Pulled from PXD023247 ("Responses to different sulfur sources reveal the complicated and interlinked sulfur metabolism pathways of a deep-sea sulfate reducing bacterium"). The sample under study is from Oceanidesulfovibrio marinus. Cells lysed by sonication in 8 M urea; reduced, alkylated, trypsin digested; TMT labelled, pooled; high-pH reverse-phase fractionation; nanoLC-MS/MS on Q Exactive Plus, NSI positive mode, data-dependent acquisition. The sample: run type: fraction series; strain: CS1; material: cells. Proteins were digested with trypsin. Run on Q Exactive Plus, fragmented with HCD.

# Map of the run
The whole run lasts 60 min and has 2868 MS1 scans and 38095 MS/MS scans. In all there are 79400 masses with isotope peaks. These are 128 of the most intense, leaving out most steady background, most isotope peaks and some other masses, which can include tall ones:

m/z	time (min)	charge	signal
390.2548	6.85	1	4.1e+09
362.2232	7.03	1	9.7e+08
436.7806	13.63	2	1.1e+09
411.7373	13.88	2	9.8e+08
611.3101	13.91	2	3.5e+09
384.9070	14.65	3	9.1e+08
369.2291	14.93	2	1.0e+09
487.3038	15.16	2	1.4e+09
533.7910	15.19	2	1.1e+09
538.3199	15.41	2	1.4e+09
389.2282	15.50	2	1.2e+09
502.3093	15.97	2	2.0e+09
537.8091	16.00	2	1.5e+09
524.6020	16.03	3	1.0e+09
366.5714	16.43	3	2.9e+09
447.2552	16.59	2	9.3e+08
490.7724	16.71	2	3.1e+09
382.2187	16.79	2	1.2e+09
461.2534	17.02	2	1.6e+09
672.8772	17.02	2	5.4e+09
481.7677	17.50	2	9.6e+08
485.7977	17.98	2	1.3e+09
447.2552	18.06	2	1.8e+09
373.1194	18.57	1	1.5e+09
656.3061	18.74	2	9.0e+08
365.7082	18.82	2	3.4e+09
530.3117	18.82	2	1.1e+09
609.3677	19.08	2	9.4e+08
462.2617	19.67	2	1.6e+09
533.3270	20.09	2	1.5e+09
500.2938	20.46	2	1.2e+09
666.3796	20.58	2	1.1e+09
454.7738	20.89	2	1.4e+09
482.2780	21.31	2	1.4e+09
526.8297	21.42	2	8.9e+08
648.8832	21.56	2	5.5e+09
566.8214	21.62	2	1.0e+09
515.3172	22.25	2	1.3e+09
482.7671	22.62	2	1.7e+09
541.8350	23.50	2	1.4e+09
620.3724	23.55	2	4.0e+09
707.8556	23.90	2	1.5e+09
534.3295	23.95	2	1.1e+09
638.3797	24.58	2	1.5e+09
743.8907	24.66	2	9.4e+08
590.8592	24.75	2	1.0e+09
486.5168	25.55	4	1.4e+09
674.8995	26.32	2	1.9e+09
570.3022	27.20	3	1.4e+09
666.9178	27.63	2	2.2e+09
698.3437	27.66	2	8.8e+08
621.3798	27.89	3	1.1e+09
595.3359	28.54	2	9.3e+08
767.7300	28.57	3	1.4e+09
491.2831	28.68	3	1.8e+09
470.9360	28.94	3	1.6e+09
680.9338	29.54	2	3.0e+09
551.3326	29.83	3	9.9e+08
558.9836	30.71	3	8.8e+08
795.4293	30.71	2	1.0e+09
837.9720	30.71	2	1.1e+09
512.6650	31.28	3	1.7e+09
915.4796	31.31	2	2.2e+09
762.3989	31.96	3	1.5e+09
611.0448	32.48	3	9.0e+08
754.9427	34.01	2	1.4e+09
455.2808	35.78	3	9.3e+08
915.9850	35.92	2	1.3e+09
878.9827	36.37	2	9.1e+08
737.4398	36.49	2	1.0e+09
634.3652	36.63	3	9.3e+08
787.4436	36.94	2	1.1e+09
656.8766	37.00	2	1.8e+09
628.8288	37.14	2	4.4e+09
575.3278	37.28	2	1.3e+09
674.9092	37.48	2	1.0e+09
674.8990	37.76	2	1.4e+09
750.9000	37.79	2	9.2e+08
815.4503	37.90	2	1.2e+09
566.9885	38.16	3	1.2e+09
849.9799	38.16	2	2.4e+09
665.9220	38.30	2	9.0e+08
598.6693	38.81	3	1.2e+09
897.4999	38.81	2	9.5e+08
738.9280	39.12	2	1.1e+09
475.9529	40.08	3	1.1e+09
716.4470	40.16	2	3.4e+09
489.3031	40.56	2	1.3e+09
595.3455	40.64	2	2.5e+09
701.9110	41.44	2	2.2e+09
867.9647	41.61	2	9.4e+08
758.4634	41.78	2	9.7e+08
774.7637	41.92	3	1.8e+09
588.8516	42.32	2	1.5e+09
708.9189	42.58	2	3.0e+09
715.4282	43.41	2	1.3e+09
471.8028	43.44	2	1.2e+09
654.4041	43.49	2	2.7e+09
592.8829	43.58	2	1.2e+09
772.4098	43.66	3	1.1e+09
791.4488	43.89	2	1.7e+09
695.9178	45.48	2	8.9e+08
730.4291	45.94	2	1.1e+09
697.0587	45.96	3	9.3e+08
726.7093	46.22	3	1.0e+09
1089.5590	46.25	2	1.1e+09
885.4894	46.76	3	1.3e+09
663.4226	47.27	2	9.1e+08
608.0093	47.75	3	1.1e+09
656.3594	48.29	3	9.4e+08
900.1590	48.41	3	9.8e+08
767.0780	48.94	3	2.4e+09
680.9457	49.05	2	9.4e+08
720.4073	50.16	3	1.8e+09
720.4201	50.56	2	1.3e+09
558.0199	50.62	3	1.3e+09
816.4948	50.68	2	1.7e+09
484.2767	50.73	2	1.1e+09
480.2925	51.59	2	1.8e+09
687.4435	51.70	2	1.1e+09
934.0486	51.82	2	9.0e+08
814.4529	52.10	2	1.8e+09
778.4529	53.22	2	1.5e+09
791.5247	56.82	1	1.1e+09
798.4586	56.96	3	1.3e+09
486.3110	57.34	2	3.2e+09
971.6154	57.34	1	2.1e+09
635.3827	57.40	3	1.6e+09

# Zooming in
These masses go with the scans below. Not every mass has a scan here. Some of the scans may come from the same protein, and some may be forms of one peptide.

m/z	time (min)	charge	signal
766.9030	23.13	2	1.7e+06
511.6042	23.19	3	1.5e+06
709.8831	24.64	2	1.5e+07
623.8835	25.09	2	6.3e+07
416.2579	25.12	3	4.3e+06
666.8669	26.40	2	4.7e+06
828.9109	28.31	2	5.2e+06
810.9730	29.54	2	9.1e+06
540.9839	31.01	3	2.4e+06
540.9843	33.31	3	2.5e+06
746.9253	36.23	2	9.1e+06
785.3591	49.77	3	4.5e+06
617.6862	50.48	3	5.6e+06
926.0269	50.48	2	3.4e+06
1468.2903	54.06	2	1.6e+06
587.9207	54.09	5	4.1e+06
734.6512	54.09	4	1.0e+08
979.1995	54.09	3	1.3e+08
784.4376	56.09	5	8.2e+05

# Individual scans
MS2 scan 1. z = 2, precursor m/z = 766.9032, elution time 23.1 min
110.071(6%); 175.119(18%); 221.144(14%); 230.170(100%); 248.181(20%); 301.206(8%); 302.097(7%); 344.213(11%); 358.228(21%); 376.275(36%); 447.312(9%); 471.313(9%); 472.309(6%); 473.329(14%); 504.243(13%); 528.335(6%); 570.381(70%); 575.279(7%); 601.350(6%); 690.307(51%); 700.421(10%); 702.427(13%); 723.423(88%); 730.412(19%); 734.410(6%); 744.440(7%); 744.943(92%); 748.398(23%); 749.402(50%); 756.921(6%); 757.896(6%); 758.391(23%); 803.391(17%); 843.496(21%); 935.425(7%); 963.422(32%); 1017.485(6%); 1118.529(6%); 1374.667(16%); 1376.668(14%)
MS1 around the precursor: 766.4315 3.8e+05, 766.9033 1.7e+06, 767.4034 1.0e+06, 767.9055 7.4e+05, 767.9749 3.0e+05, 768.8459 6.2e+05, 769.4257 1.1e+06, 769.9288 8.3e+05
Peptide: (tmt)-NC(cam)ADIC(cam)PPK(tmt)
Reliability: 0.99
Protein: Pyruvate:ferredoxin oxidoreductase (nifJ, A0ABX6NC80)
Marked peaks: 376.275: y1, 473.329: y2, 570.381: y3, 730.412: y4, 843.496: y5, 344.213: b1, 504.243: b2, 575.279: b3, 690.307: b4, 803.391: b5, 963.422: b6, 935.425: a6, 757.896: precursor-H2O^2, 758.391: precursor-NH3^2, 230.170: cleaved tag

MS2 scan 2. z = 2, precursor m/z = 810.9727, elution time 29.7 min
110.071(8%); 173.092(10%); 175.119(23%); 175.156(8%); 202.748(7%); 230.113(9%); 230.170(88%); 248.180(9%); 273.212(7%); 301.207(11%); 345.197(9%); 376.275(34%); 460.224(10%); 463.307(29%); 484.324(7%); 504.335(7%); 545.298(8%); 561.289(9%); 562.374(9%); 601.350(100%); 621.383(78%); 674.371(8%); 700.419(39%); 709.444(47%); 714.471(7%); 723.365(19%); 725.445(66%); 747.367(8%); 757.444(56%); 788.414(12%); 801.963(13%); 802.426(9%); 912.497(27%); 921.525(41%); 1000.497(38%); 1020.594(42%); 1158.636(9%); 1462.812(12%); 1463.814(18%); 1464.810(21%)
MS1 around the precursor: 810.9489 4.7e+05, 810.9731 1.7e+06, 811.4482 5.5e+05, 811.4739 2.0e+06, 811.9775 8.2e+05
Peptide: (tmt)-KGADVPDFVSK(tmt)
Reliability: 0.60
Next best: K(tmt)GADVPDFVSK(tmt), probability 0.35
Localization is not certain.
Protein: Pyruvate:ferredoxin oxidoreductase (nifJ, A0ABX6NC80)
Marked peaks under the best match: 376.275: y1, 463.307: y2, 562.374: y3, 709.444: y4, 921.525: y6, 1020.594: y7, 601.350: b4, 700.419: b5, 912.497: b7, 1158.636: b9, 801.963: precursor-H2O^2, 230.170: cleaved tag

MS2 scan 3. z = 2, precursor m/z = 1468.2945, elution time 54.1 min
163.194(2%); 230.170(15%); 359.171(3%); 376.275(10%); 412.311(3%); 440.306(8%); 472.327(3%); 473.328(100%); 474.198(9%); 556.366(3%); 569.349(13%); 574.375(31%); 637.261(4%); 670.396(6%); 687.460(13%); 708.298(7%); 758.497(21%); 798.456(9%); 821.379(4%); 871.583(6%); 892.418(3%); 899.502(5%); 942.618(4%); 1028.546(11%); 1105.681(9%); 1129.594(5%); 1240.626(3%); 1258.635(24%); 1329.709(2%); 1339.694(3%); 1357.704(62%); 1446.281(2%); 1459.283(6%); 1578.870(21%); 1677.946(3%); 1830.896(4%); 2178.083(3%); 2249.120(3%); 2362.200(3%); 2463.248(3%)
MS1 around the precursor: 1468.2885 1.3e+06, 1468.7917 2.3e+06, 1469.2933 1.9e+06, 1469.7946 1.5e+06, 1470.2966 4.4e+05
Peptide: (tmt)-PIETQTETEVPNFDYAIALTPK(tmt)
Reliability: 0.99
Protein: Pyruvate:ferredoxin oxidoreductase (nifJ, A0ABX6NC80)
Marked peaks: 376.275: y1, 473.328: y2, 574.375: y3, 687.460: y4, 758.497: y5, 871.583: y6, 942.618: y7, 1105.681: y8, 1578.870: y12, 1677.946: y13, 440.306: b2, 569.349: b3, 670.396: b4, 798.456: b5, 899.502: b6, 1028.546: b7, 1129.594: b8, 1258.635: b9, 1357.704: b10, 1830.896: b14, 2178.083: b17, 2249.120: b18, 2362.200: b19, 2463.248: b20, 556.366: y3-H2O, 1240.626: b9-H2O, 1339.694: b10-H2O, 412.311: a2, 1329.709: a10, 1459.283: precursor-H2O^2, 359.171: PNF internal, 474.198: PNFD internal, 637.261: PNFDY internal, 708.298: PNFDYA internal, 230.170: cleaved tag

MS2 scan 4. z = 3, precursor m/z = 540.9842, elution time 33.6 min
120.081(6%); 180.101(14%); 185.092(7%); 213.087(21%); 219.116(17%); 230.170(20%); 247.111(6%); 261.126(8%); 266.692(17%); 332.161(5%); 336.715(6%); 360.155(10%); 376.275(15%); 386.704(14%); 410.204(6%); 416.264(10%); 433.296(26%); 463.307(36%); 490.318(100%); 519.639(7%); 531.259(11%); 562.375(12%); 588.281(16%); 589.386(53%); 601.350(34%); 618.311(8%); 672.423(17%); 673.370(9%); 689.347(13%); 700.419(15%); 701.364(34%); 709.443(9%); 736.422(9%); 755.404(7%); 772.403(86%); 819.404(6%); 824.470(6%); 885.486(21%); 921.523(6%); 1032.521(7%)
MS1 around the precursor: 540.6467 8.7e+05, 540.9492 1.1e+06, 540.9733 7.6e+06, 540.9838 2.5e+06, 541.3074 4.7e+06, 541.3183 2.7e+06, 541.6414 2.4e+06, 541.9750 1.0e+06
Peptide: K(tmt)GADVPDFVSK(tmt)
Reliability: 0.85
Next best: (tmt)-KGADVPDFVSK(tmt), probability 0.15
Localization is not certain.
Protein: Pyruvate:ferredoxin oxidoreductase (nifJ, A0ABX6NC80)
Marked peaks under the best match: 376.275: y1, 463.307: y2, 562.375: y3, 709.443: y4, 824.470: y5, 921.523: y6, 601.350: b4, 700.419: b5, 672.423: a5, 120.081: immonium F, 230.170: cleaved tag

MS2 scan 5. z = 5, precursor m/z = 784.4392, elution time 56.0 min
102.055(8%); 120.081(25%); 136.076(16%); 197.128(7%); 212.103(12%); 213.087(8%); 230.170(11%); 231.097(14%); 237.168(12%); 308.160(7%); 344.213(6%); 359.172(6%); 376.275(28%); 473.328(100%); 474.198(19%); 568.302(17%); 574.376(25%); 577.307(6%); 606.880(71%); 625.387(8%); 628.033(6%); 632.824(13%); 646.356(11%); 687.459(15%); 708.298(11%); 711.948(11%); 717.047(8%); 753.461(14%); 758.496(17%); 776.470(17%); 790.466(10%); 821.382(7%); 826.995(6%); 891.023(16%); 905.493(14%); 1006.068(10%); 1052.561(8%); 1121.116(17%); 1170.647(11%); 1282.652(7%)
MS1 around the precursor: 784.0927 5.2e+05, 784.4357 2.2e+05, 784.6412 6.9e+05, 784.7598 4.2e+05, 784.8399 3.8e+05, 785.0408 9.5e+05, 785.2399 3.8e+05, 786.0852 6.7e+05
Compared with scan 3, the neutral mass is about 982.59 Da heavier. Shared peaks include scan 3's y1, y2, y3, y4 and y5.
Peptide: (tmt)-NPALVMK(tmt)PIETQTETEVPNFDYAIALTPK(tmt)
Reliability: 0.99
Protein: Pyruvate:ferredoxin oxidoreductase (nifJ, A0ABX6NC80)
Marked peaks: 376.275: y1, 473.328: y2, 237.168: y2^2, 574.376: y3, 687.459: y4, 758.496: y5, 344.213: b1, 625.387: b4, 606.880: b7^2, 711.948: b9^2, 776.470: b10^2, 826.995: b11^2, 891.023: b12^2, 1006.068: b14^2, 1121.116: b16^2, 1170.647: b17^2, 197.128: VP internal, 212.103: PN internal, 213.087: ET-H2O internal, 231.097: ET internal, 359.172: PNF internal, 474.198: PNFD internal, 708.298: PNFDYA internal, 102.055: immonium E, 120.081: immonium F, 136.076: immonium Y, 230.170: cleaved tag

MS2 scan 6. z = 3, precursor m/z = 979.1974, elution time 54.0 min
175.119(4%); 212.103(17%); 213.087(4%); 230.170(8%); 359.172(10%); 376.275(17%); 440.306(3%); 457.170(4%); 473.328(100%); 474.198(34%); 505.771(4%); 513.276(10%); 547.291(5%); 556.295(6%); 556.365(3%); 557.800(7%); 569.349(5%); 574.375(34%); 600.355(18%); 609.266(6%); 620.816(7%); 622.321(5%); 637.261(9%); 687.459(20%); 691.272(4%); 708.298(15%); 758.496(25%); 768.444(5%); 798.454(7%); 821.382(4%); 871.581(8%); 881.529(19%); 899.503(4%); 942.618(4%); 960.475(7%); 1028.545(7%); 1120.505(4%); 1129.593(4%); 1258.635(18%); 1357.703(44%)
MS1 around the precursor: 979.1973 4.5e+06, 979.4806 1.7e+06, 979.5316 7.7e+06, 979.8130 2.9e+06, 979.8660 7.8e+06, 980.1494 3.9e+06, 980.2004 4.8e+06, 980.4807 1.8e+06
Same neutral mass as scan 3, at another charge and at about the same time. Shared peaks include scan 3's b10, y1, y2, y3, y4, y5, y6 and y7.
Peptide: (tmt)-PIETQTETEVPNFDYAIALTPK(tmt)
Reliability: 0.99
Protein: Pyruvate:ferredoxin oxidoreductase (nifJ, A0ABX6NC80)
Marked peaks: 376.275: y1, 473.328: y2, 574.375: y3, 687.459: y4, 758.496: y5, 871.581: y6, 942.618: y7, 440.306: b2, 569.349: b3, 798.454: b5, 899.503: b6, 1028.545: b7, 1129.593: b8, 1258.635: b9, 1357.703: b10, 556.365: y3-H2O, 212.103: PN internal, 359.172: PNF internal, 474.198: PNFD internal, 637.261: PNFDY internal, 708.298: PNFDYA internal, 230.170: cleaved tag

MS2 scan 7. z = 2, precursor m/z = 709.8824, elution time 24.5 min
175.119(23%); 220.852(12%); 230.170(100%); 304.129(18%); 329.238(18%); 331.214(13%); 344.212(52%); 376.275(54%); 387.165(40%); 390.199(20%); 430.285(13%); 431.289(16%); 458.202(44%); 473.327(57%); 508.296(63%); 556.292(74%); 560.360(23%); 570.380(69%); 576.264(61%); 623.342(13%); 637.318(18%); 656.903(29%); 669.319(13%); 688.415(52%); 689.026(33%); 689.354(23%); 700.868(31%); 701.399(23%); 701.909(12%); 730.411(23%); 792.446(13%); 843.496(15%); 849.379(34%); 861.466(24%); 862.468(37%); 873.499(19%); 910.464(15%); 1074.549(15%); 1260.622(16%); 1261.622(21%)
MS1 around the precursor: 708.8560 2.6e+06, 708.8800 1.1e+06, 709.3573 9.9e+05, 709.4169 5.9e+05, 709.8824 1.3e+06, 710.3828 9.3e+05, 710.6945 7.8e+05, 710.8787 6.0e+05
Relative to scan 1, this peptide measures about 114.04 Da lighter. Shared peaks include scan 1's y1, y2, y3, y4 and y5. Moved by the same mass: scan 1's b2 to 390.199 (b1 here), b4 to 576.264 (b3 here), b5 to 689.354 (b4 here), b6 to 849.379 (b5 here).
Peptide: (tmt)-C(cam)ADIC(cam)PPK(tmt)
Reliability: 0.99
Protein: Pyruvate:ferredoxin oxidoreductase (nifJ, A0ABX6NC80)
Marked peaks: 376.275: y1, 473.327: y2, 570.380: y3, 730.411: y4, 843.496: y5, 390.199: b1, 576.264: b3, 689.354: b4, 849.379: b5, 700.868: precursor-H2O^2, 230.170: cleaved tag

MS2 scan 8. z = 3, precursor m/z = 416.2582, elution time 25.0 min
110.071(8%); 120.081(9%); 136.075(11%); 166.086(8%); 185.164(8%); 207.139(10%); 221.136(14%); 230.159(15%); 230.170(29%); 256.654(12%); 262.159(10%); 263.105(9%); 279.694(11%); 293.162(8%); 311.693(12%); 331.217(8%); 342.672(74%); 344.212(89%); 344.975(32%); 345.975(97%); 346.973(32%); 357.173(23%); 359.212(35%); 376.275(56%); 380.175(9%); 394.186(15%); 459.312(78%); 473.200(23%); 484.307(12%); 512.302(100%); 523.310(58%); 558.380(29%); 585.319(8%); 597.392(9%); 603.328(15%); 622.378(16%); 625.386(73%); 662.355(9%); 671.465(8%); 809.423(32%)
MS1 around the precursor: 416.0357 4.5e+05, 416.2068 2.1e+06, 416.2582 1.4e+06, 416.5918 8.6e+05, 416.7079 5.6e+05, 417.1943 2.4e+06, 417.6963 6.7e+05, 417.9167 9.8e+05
Against scan 5, this peptide measures about 2671.41 Da lighter. Shared peaks include scan 5's b1, b4 and y1.
Peptide: (tmt)-NPALVM(ox)K(tmt)
Reliability: 0.99
Protein: Pyruvate:ferredoxin oxidoreductase (nifJ, A0ABX6NC80)
Marked peaks: 376.275: y1, 523.310: y2, 262.159: y2^2, 622.378: y3, 311.693: y3^2, 344.212: b1, 512.302: b3, 625.386: b4, 459.312: y2-CH4SO, 230.159: y2-CH4SO^2, 558.380: y3-CH4SO, 279.694: y3-CH4SO^2, 671.465: y4-CH4SO, 484.307: a3, 597.392: a4, 230.170: cleaved tag

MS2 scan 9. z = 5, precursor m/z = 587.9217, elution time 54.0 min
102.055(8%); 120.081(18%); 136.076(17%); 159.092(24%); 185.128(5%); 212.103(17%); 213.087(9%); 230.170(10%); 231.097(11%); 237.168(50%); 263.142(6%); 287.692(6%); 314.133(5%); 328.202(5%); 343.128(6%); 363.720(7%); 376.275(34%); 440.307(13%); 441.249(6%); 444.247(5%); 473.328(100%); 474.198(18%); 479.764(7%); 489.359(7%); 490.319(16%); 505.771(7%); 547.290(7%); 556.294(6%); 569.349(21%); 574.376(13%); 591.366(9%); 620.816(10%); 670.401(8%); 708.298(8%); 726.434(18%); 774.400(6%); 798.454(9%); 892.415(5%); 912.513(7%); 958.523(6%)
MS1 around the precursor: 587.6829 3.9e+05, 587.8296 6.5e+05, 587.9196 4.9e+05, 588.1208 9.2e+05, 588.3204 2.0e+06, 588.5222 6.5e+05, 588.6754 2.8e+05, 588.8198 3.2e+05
Same neutral mass as scan 6, at another charge and at about the same time. Shared peaks include scan 6's b2, b3, b5, y1, y2 and y3.
Peptide: (tmt)-PIETQTETEVPNFDYAIALTPK(tmt)
Reliability: 0.90
Protein: Pyruvate:ferredoxin oxidoreductase (nifJ, A0ABX6NC80)
Marked peaks: 376.275: y1, 473.328: y2, 237.168: y2^2, 574.376: y3, 287.692: y3^2, 440.307: b2, 569.349: b3, 670.401: b4, 798.454: b5, 185.128: AI internal, 212.103: PN internal, 213.087: ET-H2O internal, 231.097: ET internal, 474.198: PNFD internal, 708.298: PNFDYA internal, 102.055: immonium E, 120.081: immonium F, 136.076: immonium Y, 230.170: cleaved tag

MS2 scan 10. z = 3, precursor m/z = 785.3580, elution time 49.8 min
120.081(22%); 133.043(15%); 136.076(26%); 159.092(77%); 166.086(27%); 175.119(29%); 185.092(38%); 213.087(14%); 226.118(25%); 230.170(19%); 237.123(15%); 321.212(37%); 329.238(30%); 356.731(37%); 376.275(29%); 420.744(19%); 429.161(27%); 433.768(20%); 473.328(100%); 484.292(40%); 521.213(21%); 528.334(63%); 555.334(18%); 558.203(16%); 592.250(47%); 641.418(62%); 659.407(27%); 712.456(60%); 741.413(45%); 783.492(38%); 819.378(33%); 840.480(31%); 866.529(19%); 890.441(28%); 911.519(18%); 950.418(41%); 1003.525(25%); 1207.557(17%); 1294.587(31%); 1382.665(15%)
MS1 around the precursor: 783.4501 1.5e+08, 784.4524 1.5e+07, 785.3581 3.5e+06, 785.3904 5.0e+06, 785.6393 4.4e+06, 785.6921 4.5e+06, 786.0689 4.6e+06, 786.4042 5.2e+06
Peptide: (tmt)-VPEWVAENC(cam)IQC(cam)NQC(cam)AF
Reliability: 0.90
Protein: Pyruvate:ferredoxin oxidoreductase (nifJ, A0ABX6NC80)
Marked peaks: 166.086: y1, 237.123: y2, 329.238: b1, 555.334: b3, 741.413: b4, 840.480: b5, 911.519: b6, 120.081: immonium F, 133.043: immonium C(cam), 159.092: immonium W, 230.170: cleaved tag

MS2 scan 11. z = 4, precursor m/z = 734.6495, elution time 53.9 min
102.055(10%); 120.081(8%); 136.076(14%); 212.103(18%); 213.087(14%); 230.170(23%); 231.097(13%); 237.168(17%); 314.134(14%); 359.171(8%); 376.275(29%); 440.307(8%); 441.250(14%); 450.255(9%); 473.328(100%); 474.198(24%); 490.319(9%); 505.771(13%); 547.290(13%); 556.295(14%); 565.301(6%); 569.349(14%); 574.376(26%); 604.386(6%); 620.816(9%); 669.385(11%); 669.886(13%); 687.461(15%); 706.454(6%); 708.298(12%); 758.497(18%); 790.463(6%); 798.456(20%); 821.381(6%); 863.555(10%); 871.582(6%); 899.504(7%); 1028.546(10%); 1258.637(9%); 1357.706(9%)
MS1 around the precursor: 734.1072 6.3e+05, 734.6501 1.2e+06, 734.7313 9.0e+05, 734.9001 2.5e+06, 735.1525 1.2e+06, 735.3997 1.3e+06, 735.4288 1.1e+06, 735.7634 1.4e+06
The same neutral mass as scan 6, in a different charge state and at about the same time. Recurring here: that scan's b9, b10, y1, y2, y3, y4, y5 and y6.
Peptide: (tmt)-PIETQTETEVPNFDYAIALTPK(tmt)
Reliability: 0.99
Protein: Pyruvate:ferredoxin oxidoreductase (nifJ, A0ABX6NC80)
Marked peaks: 376.275: y1, 473.328: y2, 237.168: y2^2, 574.376: y3, 687.461: y4, 758.497: y5, 871.582: y6, 440.307: b2, 569.349: b3, 798.456: b5, 899.504: b6, 1028.546: b7, 1258.637: b9, 1357.706: b10, 212.103: PN internal, 213.087: ET-H2O internal, 231.097: ET internal, 359.171: PNF internal, 474.198: PNFD internal, 708.298: PNFDYA internal, 102.055: immonium E, 120.081: immonium F, 136.076: immonium Y, 230.170: cleaved tag

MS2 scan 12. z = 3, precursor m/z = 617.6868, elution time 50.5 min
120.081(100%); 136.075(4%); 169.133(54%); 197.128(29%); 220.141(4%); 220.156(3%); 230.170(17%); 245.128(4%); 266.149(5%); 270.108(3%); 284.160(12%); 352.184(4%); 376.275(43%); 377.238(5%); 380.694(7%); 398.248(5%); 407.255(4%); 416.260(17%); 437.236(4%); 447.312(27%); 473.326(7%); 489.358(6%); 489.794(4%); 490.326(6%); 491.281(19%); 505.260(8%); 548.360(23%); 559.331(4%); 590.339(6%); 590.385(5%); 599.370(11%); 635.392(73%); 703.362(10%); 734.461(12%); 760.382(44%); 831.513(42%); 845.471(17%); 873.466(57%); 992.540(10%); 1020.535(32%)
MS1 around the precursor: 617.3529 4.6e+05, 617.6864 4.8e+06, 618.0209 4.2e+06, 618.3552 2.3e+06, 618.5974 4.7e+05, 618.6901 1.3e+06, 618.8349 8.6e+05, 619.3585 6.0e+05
Peptide: (tmt)-FNPDGLFPVSTAK(tmt)
Reliability: 0.99
Protein: Pyruvate:ferredoxin oxidoreductase (nifJ, A0ABX6NC80)
Marked peaks: 376.275: y1, 447.312: y2, 548.360: y3, 635.392: y4, 734.461: y5, 831.513: y6, 416.260: y6^2, 489.794: y7^2, 377.238: b1, 491.281: b2, 703.362: b4, 760.382: b5, 873.466: b6, 1020.535: b7, 407.255: y6-H2O^2, 845.471: a6, 992.540: a7, 169.133: PV-CO internal, 197.128: PV internal, 245.128: FP internal, 266.149: PVS-H2O internal, 270.108: PDG internal, 284.160: PVS internal, 120.081: immonium F, 230.170: cleaved tag

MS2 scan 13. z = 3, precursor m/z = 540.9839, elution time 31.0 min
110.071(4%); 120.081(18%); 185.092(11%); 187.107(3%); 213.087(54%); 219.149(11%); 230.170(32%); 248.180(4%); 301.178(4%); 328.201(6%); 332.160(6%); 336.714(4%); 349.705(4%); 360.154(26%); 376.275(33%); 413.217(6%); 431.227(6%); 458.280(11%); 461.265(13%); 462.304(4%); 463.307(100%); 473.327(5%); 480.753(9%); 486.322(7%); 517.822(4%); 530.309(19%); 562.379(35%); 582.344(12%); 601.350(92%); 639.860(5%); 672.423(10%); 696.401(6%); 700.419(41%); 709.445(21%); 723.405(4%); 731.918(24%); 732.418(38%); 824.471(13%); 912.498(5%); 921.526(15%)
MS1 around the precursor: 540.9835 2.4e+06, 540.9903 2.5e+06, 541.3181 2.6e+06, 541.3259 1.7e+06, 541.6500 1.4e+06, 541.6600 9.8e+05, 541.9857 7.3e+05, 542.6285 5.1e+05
The same precursor as scan 4, but 3 min earlier. Recurring here: that scan's b4, b5, y1, y2, y3, y4, y5 and y6.
Peptide: K(tmt)GADVPDFVSK(tmt)
Reliability: 0.75
Next best: (tmt)-KGADVPDFVSK(tmt), probability 0.25
Localization is not certain.
Protein: Pyruvate:ferredoxin oxidoreductase (nifJ, A0ABX6NC80)
Marked peaks under the best match: 376.275: y1, 463.307: y2, 562.379: y3, 709.445: y4, 824.471: y5, 921.526: y6, 461.265: y6^2, 486.322: b3, 601.350: b4, 301.178: b4^2, 700.419: b5, 912.498: b7, 672.423: a5, 185.092: PD-CO internal, 187.107: VS internal, 213.087: PD internal, 360.154: PDF internal, 120.081: immonium F, 230.170: cleaved tag

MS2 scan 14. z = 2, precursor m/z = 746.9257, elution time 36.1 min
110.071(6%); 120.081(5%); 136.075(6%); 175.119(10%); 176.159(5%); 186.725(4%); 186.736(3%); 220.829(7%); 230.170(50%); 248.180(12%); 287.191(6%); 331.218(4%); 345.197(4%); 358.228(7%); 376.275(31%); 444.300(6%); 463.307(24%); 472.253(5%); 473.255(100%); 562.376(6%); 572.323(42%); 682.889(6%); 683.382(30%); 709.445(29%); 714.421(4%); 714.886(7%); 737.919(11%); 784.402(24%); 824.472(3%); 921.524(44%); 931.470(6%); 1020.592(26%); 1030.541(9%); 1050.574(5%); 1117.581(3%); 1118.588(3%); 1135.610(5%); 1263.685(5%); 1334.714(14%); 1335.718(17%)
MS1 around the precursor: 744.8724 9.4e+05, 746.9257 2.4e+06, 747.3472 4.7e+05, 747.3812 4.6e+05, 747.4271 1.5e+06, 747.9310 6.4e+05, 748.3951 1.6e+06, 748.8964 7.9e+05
Compared with scan 4, this peptide measures about 128.09 Da lighter. Shared peaks include scan 4's y1, y2, y3, y4, y5 and y6. Moved by the same mass: scan 4's b4 to 473.255 (b3 here), b5 to 572.323 (b4 here).
Peptide: (tmt)-GADVPDFVSK(tmt)
Reliability: 0.99
Protein: Pyruvate:ferredoxin oxidoreductase (nifJ, A0ABX6NC80)
Marked peaks: 376.275: y1, 463.307: y2, 562.376: y3, 709.445: y4, 824.472: y5, 921.524: y6, 1020.592: y7, 1135.610: y8, 287.191: b1, 358.228: b2, 473.255: b3, 572.323: b4, 784.402: b6, 931.470: b7, 1030.541: b8, 1117.581: b9, 1118.588: y8-NH3, 737.919: precursor-H2O^2, 120.081: immonium F, 230.170: cleaved tag

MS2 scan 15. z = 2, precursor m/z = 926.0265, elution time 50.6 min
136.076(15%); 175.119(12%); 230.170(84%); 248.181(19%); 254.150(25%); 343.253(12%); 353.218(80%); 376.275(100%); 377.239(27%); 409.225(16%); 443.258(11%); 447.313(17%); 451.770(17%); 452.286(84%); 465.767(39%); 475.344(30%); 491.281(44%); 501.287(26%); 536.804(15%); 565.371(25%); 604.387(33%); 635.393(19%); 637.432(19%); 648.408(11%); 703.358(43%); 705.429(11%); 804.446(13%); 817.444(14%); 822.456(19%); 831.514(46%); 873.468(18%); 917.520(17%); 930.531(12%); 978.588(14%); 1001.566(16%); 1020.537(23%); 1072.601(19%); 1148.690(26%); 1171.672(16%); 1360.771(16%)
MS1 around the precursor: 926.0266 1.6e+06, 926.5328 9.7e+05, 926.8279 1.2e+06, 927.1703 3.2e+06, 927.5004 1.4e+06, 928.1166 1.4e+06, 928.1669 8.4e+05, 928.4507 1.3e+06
The same neutral mass as scan 12, in a different charge state and at about the same time. Shared peaks include scan 12's b2, b4, b6, b7, y1, y2, y4 and y6.
Peptide: (tmt)-FNPDGLFPVSTAK(tmt)
Reliability: 0.99
Protein: Pyruvate:ferredoxin oxidoreductase (nifJ, A0ABX6NC80)
Marked peaks: 376.275: y1, 447.313: y2, 635.393: y4, 831.514: y6, 978.588: y7, 1148.690: y9, 1360.771: y11, 377.239: b1, 491.281: b2, 703.358: b4, 873.468: b6, 1020.537: b7, 917.520: precursor-NH3^2, 230.170: cleaved tag

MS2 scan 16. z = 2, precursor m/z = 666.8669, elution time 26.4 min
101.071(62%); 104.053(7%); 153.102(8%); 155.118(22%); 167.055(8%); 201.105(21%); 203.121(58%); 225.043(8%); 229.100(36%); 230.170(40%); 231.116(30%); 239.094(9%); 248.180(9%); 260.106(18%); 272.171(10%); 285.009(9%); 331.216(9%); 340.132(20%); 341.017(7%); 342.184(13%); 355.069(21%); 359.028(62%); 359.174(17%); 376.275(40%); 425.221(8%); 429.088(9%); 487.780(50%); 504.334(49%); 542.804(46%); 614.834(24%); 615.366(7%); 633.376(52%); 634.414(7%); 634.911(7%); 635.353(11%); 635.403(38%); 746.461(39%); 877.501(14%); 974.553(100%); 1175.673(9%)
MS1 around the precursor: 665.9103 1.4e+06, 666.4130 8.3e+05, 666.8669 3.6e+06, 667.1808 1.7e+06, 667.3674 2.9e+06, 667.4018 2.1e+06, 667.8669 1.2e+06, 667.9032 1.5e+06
Peptide: VMQPMLEQK(tmt)
Reliability: 0.99
Protein: Pyruvate:ferredoxin oxidoreductase (nifJ, A0ABX6NC80)
Marked peaks: 376.275: y1, 504.334: y2, 633.376: y3, 746.461: y4, 877.501: y5, 974.553: y6, 487.780: y6^2, 231.116: b2, 359.174: b3, 615.366: y3-H2O, 542.804: y7-H2O^2, 203.121: a2, 201.105: PM-CO internal, 229.100: PM internal, 260.106: MQ internal, 342.184: PML internal, 101.071: immonium Q, 104.053: immonium M, 230.170: cleaved tag

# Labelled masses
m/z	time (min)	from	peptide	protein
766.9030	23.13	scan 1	(tmt)-NC(cam)ADIC(cam)PPK(tmt)	nifJ
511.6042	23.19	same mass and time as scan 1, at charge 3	(tmt)-NC(cam)ADIC(cam)PPK(tmt)	nifJ
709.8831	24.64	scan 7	(tmt)-C(cam)ADIC(cam)PPK(tmt)	nifJ
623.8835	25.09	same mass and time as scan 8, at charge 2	(tmt)-NPALVM(ox)K(tmt)	nifJ
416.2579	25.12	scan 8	(tmt)-NPALVM(ox)K(tmt)	nifJ
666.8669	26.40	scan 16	VMQPMLEQK(tmt)	nifJ
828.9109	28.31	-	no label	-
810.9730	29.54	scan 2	(tmt)-KGADVPDFVSK(tmt) (site uncertain)	nifJ
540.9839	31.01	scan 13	K(tmt)GADVPDFVSK(tmt) (site uncertain)	nifJ
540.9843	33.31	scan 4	K(tmt)GADVPDFVSK(tmt) (site uncertain)	nifJ
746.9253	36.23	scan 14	(tmt)-GADVPDFVSK(tmt)	nifJ
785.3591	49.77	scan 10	(tmt)-VPEWVAENC(cam)IQC(cam)NQC(cam)AF	nifJ
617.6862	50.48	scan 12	(tmt)-FNPDGLFPVSTAK(tmt)	nifJ
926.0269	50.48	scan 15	(tmt)-FNPDGLFPVSTAK(tmt)	nifJ
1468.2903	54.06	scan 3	(tmt)-PIETQTETEVPNFDYAIALTPK(tmt)	nifJ
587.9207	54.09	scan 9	(tmt)-PIETQTETEVPNFDYAIALTPK(tmt)	nifJ
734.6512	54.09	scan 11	(tmt)-PIETQTETEVPNFDYAIALTPK(tmt)	nifJ
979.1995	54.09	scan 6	(tmt)-PIETQTETEVPNFDYAIALTPK(tmt)	nifJ
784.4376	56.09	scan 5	(tmt)-NPALVMK(tmt)PIETQTETEVPNFDYAIALTPK(tmt)	nifJ

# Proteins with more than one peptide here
- Scans 1, 2, 3, 4, 5, 6, 7, 8, 9, 10, 11, 12, 13, 14, 15 and 16: 10 peptides of Pyruvate:ferredoxin oxidoreductase (nifJ, A0ABX6NC80). These scans cover residues 628-647, 656-668, 678-694 and 747-784 of its 1219 residues.